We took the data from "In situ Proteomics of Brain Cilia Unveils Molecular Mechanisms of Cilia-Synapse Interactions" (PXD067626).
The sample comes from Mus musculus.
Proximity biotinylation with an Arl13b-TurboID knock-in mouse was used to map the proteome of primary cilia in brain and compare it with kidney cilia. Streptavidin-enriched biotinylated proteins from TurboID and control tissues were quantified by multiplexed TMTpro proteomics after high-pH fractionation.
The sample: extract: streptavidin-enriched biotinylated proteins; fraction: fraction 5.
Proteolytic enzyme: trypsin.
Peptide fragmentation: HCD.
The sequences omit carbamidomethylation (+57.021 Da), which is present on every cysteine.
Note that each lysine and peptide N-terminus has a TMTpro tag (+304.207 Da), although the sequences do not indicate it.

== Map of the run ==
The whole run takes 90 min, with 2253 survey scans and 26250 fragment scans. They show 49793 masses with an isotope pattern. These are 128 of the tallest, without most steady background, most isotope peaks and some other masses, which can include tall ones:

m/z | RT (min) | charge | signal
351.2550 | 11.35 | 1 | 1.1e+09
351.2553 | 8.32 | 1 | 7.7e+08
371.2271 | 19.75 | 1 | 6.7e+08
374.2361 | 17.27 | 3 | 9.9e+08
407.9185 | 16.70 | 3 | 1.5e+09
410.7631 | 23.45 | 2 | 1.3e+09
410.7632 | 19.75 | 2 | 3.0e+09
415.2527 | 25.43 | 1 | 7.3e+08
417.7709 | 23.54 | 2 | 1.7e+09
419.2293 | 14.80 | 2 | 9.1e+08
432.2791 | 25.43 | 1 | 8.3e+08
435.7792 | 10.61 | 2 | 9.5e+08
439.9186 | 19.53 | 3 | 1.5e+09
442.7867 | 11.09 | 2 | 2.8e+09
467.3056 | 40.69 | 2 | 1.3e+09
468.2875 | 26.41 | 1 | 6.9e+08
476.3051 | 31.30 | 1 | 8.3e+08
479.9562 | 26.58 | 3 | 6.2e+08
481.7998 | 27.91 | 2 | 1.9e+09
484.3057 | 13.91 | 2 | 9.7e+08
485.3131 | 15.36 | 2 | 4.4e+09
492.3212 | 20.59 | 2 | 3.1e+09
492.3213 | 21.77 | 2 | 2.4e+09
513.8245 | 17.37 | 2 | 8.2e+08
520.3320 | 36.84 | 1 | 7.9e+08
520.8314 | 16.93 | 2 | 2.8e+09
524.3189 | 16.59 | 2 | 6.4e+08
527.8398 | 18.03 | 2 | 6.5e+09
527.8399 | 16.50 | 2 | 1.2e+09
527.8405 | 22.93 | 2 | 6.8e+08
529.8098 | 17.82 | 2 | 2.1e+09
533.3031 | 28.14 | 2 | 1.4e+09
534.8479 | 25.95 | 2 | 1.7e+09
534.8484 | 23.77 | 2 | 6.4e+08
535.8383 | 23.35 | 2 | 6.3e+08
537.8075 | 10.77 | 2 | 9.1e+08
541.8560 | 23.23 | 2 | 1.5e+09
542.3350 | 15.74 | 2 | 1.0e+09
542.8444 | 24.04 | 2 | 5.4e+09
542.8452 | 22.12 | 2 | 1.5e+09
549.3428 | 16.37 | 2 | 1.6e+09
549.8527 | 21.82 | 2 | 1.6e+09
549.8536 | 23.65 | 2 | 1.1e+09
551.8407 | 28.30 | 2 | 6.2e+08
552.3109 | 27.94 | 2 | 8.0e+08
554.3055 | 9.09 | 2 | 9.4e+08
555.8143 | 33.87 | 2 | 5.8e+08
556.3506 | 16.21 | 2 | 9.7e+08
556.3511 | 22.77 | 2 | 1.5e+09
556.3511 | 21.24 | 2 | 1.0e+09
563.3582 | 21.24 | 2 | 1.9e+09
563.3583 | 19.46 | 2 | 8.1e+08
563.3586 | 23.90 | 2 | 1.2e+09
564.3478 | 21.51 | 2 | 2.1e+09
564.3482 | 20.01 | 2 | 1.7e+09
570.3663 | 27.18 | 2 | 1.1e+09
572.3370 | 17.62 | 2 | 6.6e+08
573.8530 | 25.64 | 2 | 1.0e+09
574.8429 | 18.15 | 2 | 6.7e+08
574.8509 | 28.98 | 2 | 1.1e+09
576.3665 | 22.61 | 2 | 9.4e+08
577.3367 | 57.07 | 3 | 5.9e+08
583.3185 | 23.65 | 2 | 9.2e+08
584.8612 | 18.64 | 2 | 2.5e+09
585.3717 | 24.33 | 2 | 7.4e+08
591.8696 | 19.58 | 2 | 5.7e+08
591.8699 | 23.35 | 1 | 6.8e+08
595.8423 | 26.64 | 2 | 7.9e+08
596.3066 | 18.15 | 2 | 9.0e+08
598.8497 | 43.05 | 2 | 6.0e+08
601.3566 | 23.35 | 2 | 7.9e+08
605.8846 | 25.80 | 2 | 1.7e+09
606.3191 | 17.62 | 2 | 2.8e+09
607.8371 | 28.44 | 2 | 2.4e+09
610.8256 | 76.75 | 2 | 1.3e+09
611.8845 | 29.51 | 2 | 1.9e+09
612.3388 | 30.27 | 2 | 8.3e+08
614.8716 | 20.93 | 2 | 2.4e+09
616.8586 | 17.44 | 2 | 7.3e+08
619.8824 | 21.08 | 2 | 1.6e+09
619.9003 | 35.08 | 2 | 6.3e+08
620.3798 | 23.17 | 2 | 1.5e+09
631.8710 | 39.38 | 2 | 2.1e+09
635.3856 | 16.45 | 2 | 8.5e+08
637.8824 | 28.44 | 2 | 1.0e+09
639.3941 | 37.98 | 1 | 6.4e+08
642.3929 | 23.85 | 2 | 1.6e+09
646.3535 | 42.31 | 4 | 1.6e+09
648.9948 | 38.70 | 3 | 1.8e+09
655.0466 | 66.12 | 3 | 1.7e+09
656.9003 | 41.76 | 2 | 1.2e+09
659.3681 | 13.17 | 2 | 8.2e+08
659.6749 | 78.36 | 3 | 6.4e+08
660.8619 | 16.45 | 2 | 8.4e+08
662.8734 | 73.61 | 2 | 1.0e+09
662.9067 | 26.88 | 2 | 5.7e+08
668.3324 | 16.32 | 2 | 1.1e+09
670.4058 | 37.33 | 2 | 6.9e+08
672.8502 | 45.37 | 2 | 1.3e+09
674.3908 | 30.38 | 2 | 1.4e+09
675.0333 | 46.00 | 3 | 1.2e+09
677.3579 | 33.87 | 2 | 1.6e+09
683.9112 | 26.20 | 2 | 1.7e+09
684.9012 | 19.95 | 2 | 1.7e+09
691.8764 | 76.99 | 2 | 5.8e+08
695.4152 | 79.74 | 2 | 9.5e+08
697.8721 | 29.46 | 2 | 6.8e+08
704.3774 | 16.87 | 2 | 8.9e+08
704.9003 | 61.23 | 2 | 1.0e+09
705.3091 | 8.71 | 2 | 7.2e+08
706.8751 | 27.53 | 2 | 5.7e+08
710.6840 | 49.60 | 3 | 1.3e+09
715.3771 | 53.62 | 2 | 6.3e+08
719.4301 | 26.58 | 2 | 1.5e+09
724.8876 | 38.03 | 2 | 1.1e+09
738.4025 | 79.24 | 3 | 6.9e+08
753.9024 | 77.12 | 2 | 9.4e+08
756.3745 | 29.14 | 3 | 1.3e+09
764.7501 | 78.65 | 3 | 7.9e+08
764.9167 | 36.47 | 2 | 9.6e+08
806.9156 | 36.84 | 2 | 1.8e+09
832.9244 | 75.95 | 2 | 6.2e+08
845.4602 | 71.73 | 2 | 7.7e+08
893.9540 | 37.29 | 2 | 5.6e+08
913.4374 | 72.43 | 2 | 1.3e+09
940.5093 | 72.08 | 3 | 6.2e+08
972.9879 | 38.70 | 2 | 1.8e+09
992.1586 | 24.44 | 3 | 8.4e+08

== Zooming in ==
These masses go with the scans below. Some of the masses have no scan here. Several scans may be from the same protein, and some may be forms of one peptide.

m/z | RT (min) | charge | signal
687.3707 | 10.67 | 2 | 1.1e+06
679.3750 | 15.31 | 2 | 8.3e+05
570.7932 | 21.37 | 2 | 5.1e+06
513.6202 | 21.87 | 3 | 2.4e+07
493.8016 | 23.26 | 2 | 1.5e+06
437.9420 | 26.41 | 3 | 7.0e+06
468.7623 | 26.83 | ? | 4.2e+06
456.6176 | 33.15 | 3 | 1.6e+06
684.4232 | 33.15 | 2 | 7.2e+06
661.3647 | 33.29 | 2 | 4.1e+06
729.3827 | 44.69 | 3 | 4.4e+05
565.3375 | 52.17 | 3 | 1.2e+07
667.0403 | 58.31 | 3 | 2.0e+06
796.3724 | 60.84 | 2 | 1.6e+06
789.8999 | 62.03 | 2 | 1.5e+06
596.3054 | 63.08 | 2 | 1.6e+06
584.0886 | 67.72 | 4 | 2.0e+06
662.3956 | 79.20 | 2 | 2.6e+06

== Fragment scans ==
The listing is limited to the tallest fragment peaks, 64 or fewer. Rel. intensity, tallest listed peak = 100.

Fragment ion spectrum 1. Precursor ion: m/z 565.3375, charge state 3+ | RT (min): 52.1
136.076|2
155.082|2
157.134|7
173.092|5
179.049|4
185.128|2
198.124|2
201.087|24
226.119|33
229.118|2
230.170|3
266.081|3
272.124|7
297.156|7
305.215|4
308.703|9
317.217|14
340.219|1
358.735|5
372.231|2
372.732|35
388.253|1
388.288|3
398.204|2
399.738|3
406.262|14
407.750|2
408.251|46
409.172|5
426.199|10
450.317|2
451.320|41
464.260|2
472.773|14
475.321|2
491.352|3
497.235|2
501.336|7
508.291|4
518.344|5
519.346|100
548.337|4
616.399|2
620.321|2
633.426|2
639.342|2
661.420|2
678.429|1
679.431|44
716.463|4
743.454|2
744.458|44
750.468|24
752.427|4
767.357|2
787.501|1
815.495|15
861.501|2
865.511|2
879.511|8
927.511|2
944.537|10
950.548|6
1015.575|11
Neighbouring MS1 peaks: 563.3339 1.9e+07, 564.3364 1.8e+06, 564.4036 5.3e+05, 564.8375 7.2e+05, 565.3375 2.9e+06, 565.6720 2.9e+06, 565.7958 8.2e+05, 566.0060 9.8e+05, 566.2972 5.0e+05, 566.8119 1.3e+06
Candidates, best first:
1. TLPQAEALDK, probability 99%
Source protein: GTP:AMP phosphotransferase AK3, mitochondrial (Ak3, Q9WTP7)
Peak labels:
internal AL-CO	157.13
internal AE-CO	173.09
internal AL	185.13
internal PQ-CO	198.12
internal AE	201.09
internal PQ	226.12
internal LD	229.12
internal AEA	272.12
internal PQA	297.16
intact tag	305.22
y3²⁺	340.22
b1	406.26
internal PQAE	426.20
y1	451.32
a2	491.35
internal PQAEA	497.24
b2-H2O	501.34
b2	519.35
y2-H2O	548.34
b3	616.40
y3-H2O	661.42
y3	679.43
a4	716.46
b4	744.46
y4	750.47
a5	787.50
b5	815.50
y5-H2O	861.50
y5	879.51
b6-NH3	927.51
b6	944.54
y6	950.55
b7	1015.58

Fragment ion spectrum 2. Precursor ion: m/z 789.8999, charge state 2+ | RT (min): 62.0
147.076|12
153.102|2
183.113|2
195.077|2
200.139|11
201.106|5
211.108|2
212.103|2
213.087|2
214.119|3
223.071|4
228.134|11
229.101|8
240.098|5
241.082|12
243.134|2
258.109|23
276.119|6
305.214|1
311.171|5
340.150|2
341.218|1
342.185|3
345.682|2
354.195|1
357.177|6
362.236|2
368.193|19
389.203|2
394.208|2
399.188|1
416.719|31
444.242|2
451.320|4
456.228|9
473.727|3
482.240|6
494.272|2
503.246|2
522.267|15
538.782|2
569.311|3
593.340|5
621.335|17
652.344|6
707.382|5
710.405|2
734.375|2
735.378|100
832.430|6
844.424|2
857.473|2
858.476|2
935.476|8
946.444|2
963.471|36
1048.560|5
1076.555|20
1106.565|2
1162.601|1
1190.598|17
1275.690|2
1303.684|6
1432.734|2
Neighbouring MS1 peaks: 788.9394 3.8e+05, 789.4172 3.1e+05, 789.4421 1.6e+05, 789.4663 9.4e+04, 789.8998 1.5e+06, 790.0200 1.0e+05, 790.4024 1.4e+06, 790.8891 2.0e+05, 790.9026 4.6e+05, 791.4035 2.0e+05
Candidates, best first:
1. GCVNPMINIEQ, probability 99%
Source protein: Cleavage stimulation factor subunit 3 (Cstf3, Q99LI7)
Peak labels:
y1	147.08
internal IN-CO	200.14
internal PM-CO	201.11
internal NP	212.10
internal VN	214.12
internal IN	228.13
internal PM	229.10
internal IE	243.13
y2-H2O	258.11
y2	276.12
intact tag	305.21
internal VNP	311.17
internal INI	341.22
internal PMI	342.19
internal NIE	357.18
b1	362.24
y3	389.20
internal NPMI	456.23
a2	494.27
y4	503.25
b2	522.27
internal PMINI	569.31
a3	593.34
b3	621.34
a4	707.38
b4	735.38
b5	832.43
y7	844.42
a6	935.48
b6-NH3	946.44
b6	963.47
a7	1048.56
b7	1076.56
a8	1162.60
b8	1190.60
a9	1275.69
b9	1303.68
b10	1432.73

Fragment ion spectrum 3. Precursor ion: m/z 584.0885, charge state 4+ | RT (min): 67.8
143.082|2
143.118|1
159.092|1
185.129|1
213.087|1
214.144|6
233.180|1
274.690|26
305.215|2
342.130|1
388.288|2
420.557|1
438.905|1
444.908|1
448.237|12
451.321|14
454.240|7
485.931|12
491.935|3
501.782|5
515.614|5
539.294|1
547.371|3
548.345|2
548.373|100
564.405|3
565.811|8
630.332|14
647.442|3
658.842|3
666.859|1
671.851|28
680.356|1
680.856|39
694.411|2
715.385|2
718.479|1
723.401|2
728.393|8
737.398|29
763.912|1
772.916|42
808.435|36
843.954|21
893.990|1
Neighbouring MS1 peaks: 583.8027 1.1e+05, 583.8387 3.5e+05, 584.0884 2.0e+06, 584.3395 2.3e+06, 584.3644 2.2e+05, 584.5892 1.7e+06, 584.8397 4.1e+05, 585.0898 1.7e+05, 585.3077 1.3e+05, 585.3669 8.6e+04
Candidates, best first:
1. RPEESVQETLAAAVPK, probability 99%
Source protein: Huntingtin (Htt, P42859)
Peak labels:
internal AA	143.08
internal LA	185.13
y2²⁺	274.69
intact tag	305.22
y1	451.32
b6²⁺	501.78
y2	548.37
b7²⁺	565.81
b8²⁺	630.33
y3	647.44
b9-H2O²⁺	671.85
b9²⁺	680.86
y4	718.48
b10-H2O²⁺	728.39
b10²⁺	737.40
b11-H2O²⁺	763.91
b11²⁺	772.92
b12²⁺	808.44
b13²⁺	843.95

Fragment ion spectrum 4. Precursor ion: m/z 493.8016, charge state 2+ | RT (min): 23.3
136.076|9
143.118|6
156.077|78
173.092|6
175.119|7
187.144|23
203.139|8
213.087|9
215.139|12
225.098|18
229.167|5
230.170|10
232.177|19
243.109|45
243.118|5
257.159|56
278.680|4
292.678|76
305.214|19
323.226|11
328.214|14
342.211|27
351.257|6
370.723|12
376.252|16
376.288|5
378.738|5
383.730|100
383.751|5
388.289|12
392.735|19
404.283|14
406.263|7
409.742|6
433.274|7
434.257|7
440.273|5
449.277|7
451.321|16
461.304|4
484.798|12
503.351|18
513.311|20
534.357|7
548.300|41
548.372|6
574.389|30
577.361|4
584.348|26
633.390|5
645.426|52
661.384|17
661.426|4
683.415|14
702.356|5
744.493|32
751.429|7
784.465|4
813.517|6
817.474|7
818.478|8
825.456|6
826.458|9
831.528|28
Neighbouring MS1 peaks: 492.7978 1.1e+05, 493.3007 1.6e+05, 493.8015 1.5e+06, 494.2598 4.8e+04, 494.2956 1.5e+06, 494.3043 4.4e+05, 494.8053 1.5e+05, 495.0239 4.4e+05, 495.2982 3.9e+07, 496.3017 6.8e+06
Candidates, best first:
1. VVAAVSH, probability 99%
Source protein: Huntingtin (Htt, P42859)
Peak labels:
y1	156.08
y2-H2O	225.10
y2	243.11
intact tag	305.21
a1	376.29
b1	404.28
precursor-H2O²⁺	484.80
b2	503.35
b3	574.39
b4	645.43
b5	744.49
b6-H2O	813.52
b6	831.53

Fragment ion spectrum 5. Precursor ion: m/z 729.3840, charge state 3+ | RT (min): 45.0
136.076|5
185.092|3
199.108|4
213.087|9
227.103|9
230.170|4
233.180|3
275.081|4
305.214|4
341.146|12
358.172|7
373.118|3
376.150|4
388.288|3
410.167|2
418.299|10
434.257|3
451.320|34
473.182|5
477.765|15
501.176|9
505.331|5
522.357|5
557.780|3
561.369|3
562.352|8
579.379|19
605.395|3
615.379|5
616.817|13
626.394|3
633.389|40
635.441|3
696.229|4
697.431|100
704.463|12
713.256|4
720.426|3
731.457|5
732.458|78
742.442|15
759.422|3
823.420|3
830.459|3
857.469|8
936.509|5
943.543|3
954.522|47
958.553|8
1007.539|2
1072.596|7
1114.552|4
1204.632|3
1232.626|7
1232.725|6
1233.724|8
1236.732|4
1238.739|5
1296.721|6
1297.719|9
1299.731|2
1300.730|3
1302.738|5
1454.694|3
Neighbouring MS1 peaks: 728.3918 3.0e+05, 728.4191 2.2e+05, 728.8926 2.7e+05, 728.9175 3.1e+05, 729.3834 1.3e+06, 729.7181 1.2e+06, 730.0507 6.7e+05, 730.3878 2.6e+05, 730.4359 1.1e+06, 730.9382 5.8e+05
Candidates, best first:
1. LSQVPENCPDYQK, probability 99%
Source protein: Lanosterol synthase (Lss, Q8BLN5)
Peak labels:
imm Y	136.08
internal PD-CO	185.09
internal PE-CO	199.11
internal PD	213.09
internal PE	227.10
internal NC	275.08
intact tag	305.21
internal PEN	341.15
internal CPD	373.12
internal PDY	376.15
b1	418.30
y1	451.32
y5²⁺	477.77
internal PENC	501.18
b2	505.33
y6²⁺	557.78
y2-H2O	561.37
y2-NH3	562.35
y2	579.38
a3	605.40
b3-H2O	615.38
b3	633.39
a4	704.46
internal PENCPD	713.26
b4	732.46
y3	742.44
y4	857.47
y5-H2O	936.51
y5	954.52
b6	958.55
b7	1072.60
y6	1114.55
a8	1204.63
b8	1232.63
y9	1454.69

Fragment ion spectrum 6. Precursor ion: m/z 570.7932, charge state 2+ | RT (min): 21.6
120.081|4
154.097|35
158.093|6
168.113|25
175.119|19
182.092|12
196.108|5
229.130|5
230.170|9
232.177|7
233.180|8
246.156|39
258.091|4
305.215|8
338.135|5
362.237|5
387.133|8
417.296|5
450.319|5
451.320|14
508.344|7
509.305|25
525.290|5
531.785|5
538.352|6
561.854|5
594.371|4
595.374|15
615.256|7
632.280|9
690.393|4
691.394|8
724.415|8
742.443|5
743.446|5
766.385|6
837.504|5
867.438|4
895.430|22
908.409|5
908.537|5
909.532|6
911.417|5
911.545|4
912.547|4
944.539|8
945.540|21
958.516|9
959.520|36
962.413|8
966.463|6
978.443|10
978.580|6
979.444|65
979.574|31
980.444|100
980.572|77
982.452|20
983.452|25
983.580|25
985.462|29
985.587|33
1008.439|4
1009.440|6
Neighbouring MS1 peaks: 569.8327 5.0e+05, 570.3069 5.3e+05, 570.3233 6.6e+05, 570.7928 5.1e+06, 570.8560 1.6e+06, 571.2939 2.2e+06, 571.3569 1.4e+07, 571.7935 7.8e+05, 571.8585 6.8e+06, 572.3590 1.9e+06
Candidates, best first:
1. GFPCEAR, probability 95%
Source protein: Huntingtin (Htt, P42859)
Peak labels:
imm F	120.08
y1-NH3	158.09
y1	175.12
y2-NH3	229.13
y2	246.16
intact tag	305.22
b1	362.24
b2	509.31
y5-NH3	615.26
y5	632.28
b4	766.39
a5	867.44
b5	895.43
b6	966.46

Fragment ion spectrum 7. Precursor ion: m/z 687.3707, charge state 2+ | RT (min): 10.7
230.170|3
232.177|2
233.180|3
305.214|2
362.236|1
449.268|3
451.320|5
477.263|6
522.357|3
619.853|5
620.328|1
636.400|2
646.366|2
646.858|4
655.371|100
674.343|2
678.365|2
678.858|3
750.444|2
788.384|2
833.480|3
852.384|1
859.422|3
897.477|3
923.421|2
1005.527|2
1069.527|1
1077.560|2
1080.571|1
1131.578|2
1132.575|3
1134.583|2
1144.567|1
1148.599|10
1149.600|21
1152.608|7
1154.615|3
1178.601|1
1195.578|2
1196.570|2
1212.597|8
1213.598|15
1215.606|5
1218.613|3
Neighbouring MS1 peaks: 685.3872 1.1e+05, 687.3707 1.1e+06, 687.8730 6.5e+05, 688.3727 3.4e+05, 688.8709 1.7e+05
Candidates, best first:
1. GDM(ox)NNAK, probability 90%
Source protein: Cleavage stimulation factor subunit 3 (Cstf3, Q99LI7)
Peak labels:
intact tag	305.21
b1	362.24
a2	449.27
y1	451.32
b2	477.26
y2	522.36
y3	636.40
precursor-CH4SO²⁺	655.37
b4-CH4SO	674.34
precursor-H2O²⁺	678.37
precursor-NH3²⁺	678.86
y4	750.44
b5-CH4SO	788.38
y5-CH4SO	833.48
b5	852.38
b6-CH4SO	859.42
y5	897.48
b6	923.42

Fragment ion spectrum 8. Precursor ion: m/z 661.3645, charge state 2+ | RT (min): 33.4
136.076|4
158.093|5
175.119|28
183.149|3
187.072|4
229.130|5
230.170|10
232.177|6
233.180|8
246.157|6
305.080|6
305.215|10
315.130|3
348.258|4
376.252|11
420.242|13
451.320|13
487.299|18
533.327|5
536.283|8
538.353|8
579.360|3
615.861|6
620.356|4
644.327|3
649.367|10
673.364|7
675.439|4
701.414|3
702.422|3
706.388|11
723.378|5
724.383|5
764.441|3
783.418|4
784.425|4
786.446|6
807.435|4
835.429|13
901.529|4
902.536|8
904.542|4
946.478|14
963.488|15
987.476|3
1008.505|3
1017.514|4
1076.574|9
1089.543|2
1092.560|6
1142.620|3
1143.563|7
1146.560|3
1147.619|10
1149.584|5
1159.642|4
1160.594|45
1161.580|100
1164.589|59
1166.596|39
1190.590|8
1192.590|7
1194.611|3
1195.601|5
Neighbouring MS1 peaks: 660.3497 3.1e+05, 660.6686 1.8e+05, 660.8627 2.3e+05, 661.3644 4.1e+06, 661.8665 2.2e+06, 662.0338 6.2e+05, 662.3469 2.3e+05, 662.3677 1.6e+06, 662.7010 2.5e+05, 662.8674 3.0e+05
Candidates, best first:
1. ACLGEQLAR, probability 99%
Source protein: unspecific monooxygenase (Cyp2j9, Q9CRQ9)
Peak labels:
y1-NH3	158.09
y1	175.12
y2-NH3	229.13
y2	246.16
intact tag	305.22
internal GEQ	315.13
a1	348.26
b1	376.25
y4	487.30
b2	536.28
b3	649.37
y6	673.36
b4	706.39
y7	786.45
a5	807.44
b5	835.43
y8	946.48
b6	963.49
b7	1076.57
b8	1147.62

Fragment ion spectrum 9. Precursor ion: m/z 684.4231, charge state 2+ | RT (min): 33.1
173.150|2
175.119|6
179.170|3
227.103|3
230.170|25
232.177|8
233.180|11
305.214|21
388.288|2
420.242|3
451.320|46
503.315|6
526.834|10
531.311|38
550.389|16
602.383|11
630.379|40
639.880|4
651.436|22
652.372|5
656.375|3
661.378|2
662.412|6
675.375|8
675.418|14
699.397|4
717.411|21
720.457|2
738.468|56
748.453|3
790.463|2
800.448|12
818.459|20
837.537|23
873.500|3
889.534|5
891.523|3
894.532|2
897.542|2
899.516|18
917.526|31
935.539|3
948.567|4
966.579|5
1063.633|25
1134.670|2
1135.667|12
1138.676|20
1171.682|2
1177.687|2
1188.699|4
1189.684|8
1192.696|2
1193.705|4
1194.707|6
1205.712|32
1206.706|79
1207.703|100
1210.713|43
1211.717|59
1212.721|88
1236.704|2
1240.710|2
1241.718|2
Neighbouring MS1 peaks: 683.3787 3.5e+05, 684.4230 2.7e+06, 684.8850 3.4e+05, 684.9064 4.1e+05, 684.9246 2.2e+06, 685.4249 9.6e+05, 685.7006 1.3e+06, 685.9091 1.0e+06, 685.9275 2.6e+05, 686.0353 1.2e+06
Candidates, best first:
1. PEVSTVK, probability 99%
Source protein: Heat shock 70 kDa protein 12A (Hspa12a, Q8K0U4)
Peak labels:
intact tag	305.21
y1	451.32
a2	503.32
b2	531.31
y2	550.39
a3	602.38
b3	630.38
y3	651.44
precursor-H2O²⁺	675.42
b4-H2O	699.40
b4	717.41
y4-H2O	720.46
y4	738.47
a5	790.46
b5-H2O	800.45
b5	818.46
y5	837.54
a6	889.53
b6-H2O	899.52
b6	917.53
y6-H2O	948.57
y6	966.58

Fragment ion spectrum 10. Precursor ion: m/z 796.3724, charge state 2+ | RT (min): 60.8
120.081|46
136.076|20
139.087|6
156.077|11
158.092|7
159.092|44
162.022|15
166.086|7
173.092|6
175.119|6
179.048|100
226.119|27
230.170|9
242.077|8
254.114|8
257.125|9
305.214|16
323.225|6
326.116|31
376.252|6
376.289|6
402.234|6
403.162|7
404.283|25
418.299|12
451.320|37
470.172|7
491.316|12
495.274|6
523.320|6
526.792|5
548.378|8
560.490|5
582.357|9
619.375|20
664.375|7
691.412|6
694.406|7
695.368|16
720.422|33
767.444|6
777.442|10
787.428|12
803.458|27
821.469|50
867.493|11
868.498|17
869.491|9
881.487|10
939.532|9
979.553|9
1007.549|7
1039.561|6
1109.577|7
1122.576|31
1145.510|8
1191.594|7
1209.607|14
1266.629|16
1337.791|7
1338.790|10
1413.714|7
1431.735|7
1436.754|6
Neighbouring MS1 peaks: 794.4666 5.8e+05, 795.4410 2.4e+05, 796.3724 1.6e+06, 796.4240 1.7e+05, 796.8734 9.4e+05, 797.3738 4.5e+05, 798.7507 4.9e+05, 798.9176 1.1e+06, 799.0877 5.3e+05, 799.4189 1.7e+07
Candidates, best first:
1. VSQTTWDSGFC, probability 99%
Source protein: Coronin-1A (Coro1a, O89053)
Peak labels:
imm F	120.08
imm W	159.09
y1	179.05
intact tag	305.21
y2	326.12
a1	376.29
internal TWD	403.16
b1	404.28
y4	470.17
b2	491.32
b3	619.38
b4	720.42
b5-H2O	803.46
b5	821.47
a6	979.55
b6	1007.55
b7	1122.58
b8-H2O	1191.59
b8	1209.61
b9	1266.63

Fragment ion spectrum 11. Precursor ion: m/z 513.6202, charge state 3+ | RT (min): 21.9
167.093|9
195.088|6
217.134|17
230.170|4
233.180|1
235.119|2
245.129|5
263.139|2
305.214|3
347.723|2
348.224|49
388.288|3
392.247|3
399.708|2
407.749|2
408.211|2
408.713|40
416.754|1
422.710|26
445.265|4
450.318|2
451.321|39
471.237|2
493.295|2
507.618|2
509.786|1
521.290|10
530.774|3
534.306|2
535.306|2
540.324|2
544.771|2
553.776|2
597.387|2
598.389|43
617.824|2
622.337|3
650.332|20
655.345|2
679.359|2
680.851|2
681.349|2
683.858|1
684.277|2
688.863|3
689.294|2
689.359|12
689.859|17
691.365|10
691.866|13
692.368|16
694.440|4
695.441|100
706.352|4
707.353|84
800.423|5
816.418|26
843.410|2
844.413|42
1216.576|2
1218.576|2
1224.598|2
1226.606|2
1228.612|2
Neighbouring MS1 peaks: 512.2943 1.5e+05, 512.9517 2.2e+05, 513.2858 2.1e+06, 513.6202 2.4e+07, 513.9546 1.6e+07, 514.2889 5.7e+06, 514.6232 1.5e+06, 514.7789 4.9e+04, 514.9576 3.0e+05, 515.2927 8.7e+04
Candidates, best first:
1. SEEGHPFK, probability 95%
Source protein: Reticulon-3 (Rtn3, Q9ES97)
Peak labels:
internal GH-CO	167.09
internal GH	195.09
internal PF-CO	217.13
internal HP	235.12
internal PF	245.13
intact tag	305.21
y3²⁺	348.22
b1	392.25
y4²⁺	416.75
b5²⁺	422.71
y5²⁺	445.27
y1	451.32
b6²⁺	471.24
a2	493.30
precursor-H2O³⁺	507.62
y6²⁺	509.79
b2	521.29
b7²⁺	544.77
y2	598.39
a3	622.34
b3	650.33
a4	679.36
y3	695.44
b4	707.35
a5	816.42
b5	844.41

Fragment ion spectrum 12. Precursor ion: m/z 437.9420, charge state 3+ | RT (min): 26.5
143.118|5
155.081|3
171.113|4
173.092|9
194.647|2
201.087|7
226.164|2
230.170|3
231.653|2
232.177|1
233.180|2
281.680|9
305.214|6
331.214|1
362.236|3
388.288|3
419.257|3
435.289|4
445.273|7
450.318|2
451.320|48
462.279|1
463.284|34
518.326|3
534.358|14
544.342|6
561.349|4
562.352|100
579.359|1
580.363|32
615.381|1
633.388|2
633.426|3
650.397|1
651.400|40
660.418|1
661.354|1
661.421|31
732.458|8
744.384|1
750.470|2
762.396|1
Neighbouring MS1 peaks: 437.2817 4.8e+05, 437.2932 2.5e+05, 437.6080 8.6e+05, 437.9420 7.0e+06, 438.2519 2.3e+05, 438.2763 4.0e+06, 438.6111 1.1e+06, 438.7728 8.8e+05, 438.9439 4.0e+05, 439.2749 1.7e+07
Candidates, best first:
1. GTVVAEK, probability 99%
Source protein: Coronin-1A (Coro1a, O89053)
Peak labels:
internal VA-CO	143.12
internal VA	171.11
internal AE-CO	173.09
internal AE	201.09
y1²⁺	226.16
y2-H2O²⁺	281.68
intact tag	305.21
b1	362.24
a2	435.29
b2-H2O	445.27
y1	451.32
b2	463.28
a3	534.36
b3-H2O	544.34
b3	562.35
y2	580.36
y3-H2O	633.39
a4	633.43
y3	651.40
b4	661.42
b5	732.46
y4	750.47

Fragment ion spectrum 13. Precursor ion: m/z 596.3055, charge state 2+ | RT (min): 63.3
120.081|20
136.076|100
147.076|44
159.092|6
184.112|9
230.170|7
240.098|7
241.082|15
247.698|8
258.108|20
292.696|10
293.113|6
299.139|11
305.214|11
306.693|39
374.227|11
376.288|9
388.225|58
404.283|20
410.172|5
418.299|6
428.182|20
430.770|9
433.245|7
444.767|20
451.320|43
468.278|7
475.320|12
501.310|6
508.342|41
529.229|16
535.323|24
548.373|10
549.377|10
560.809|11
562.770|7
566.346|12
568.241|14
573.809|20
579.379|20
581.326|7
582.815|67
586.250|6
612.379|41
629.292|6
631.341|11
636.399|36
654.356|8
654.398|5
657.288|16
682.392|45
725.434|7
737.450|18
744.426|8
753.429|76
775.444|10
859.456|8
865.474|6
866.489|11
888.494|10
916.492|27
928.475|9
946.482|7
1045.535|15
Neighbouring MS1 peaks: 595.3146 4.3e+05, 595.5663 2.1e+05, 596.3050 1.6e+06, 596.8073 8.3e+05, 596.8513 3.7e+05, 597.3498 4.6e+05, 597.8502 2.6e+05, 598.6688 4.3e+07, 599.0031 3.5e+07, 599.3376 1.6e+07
Candidates, best first:
1. VMFAYEQ, probability 95%
Source protein: Cleavage stimulation factor subunit 3 (Cstf3, Q99LI7)
Peak labels:
imm F	120.08
imm Y	136.08
y1	147.08
y2-H2O	258.11
intact tag	305.21
a1	376.29
b1	404.28
b2	535.32
a3	654.40
y5	657.29
b3	682.39
a4	725.43
b4	753.43
a5	888.49
b5	916.49
b6	1045.54

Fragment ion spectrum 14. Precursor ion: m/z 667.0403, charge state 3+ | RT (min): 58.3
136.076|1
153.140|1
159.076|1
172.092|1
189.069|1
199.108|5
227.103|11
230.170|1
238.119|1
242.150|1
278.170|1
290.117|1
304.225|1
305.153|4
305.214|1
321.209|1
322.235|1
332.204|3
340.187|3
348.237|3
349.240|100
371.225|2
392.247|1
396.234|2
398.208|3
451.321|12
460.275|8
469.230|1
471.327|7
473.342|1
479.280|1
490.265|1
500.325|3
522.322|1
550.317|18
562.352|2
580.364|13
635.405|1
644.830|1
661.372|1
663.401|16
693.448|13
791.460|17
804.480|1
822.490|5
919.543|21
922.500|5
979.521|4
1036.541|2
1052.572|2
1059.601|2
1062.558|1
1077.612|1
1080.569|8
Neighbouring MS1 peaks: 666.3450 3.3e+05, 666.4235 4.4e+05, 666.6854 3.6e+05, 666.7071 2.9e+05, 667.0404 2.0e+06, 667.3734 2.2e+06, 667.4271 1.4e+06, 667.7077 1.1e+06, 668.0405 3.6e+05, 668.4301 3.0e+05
Candidates, best first:
1. SSAIQMGTPELEK, probability 99%
Source protein: A-kinase anchor protein 5 (Akap5, D3YVF0)
Peak labels:
internal SA	159.08
internal MG	189.07
internal TP	199.11
internal PE	227.10
internal IQ	242.15
internal MGT	290.12
intact tag	305.21
internal PEL	340.19
b1	392.25
y1	451.32
y5²⁺	460.28
internal PELE	469.23
b2	479.28
a3	522.32
b3	550.32
y2-H2O	562.35
y2	580.36
a4	635.41
b4	663.40
y3	693.45
b5	791.46
y4-H2O	804.48
y4	822.49
y5	919.54
b6	922.50
b7	979.52
a8	1052.57
y7-H2O	1059.60
b8-H2O	1062.56
y7	1077.61
b8	1080.57

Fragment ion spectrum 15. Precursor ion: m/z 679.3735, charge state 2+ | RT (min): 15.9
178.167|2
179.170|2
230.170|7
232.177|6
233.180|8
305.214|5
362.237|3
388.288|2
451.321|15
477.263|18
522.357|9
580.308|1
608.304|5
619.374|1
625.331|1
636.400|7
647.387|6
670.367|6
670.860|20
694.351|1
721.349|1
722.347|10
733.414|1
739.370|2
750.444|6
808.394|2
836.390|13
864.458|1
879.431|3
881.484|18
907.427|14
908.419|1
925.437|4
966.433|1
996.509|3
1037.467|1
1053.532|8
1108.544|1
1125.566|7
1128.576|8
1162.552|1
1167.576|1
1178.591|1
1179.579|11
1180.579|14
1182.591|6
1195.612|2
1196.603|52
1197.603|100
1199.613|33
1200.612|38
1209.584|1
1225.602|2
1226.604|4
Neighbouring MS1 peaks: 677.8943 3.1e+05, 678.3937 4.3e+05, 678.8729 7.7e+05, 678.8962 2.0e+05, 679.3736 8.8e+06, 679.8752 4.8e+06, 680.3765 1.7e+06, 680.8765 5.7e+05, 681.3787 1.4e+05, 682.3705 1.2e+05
Relative to scan 7, the neutral mass is about 15.99 Da lighter. The peaks in common include scan 7's b1, b2, y1, y2, y3 and y4. Shifted by that mass: scan 7's b5 to 836.39, b6 to 907.43, y5 to 881.48.
Candidates, best first:
1. GDMNNAK, probability 99%
Source protein: Cleavage stimulation factor subunit 3 (Cstf3, Q99LI7)
Peak labels:
intact tag	305.21
b1	362.24
y1	451.32
b2	477.26
y2	522.36
a3	580.31
b3	608.30
y3-NH3	619.37
y3	636.40
precursor-H2O²⁺	670.37
precursor-NH3²⁺	670.86
a4	694.35
b4	722.35
y4-NH3	733.41
y4	750.44
a5	808.39
b5	836.39
y5-NH3	864.46
a6	879.43
y5	881.48
b6	907.43
y6	996.51

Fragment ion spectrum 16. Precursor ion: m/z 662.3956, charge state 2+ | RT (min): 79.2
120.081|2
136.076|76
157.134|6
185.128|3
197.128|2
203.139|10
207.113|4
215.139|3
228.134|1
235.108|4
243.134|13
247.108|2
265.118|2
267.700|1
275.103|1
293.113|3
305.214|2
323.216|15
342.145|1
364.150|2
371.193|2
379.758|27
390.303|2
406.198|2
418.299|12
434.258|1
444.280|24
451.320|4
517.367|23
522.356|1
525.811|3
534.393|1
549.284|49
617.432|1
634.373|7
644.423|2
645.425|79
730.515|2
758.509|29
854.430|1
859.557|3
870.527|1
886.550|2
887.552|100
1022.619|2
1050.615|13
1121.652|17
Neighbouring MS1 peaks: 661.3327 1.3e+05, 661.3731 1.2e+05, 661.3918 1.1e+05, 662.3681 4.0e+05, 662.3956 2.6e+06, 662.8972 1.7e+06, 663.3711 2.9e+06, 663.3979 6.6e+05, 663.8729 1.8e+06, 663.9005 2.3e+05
Candidates, best first:
1. LVQIEYALA, probability 99%
Source protein: Proteasome subunit alpha type-2 (Psma2, P49722)
Peak labels:
imm Y	136.08
y2-H2O	185.13
y2	203.14
internal YA-CO	207.11
internal IE-CO	215.14
internal VQ	228.13
internal YA	235.11
internal IE	243.13
internal EY-CO	265.12
internal EY-H2O	275.10
internal EY	293.11
intact tag	305.21
internal EYA	364.15
internal QIE	371.19
a1	390.30
internal IEY	406.20
b1	418.30
b2	517.37
a3	617.43
b3	645.43
a4	730.52
b4	758.51
a5	859.56
b5-NH3	870.53
b5	887.55
a6	1022.62
b6	1050.62
b7	1121.65

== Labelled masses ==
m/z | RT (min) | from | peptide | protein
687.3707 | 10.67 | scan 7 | GDM(ox)NNAK | Cstf3
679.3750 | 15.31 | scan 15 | GDMNNAK | Cstf3
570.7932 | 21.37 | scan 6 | GFPCEAR | Htt
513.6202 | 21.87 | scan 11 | SEEGHPFK | Rtn3
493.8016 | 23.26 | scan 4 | VVAAVSH | Htt
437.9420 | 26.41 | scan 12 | GTVVAEK | Coro1a
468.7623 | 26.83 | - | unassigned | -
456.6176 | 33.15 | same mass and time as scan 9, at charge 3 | PEVSTVK | Hspa12a
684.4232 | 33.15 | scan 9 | PEVSTVK | Hspa12a
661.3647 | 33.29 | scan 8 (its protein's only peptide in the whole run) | ACLGEQLAR | Cyp2j9 (rests on one peptide)
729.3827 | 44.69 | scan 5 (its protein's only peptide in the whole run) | LSQVPENCPDYQK | Lss (rests on one peptide)
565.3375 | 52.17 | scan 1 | TLPQAEALDK | Ak3
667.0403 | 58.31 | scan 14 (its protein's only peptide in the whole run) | SSAIQMGTPELEK | Akap5 (rests on one peptide)
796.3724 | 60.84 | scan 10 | VSQTTWDSGFC | Coro1a
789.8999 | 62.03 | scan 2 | GCVNPMINIEQ | Cstf3
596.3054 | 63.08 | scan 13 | VMFAYEQ | Cstf3
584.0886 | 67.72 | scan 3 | RPEESVQETLAAAVPK | Htt
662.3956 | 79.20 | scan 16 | LVQIEYALA | Psma2

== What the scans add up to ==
- Scans 2, 7, 13 and 15: 3 peptides of Cleavage stimulation factor subunit 3 (Cstf3, Q99LI7). These scans cover residues 175-185, 276-282 and 312-318 of its 717 residues.
- Scans 3, 4 and 6: 3 peptides of Huntingtin (Htt, P42859). These scans cover residues 198-213, 985-991 and 2945-2951 of its 3119 residues.
- Scans 10 and 12: 2 peptides of Coronin-1A (Coro1a, O89053). These scans cover residues 30-40 and 208-214 of its 461 residues.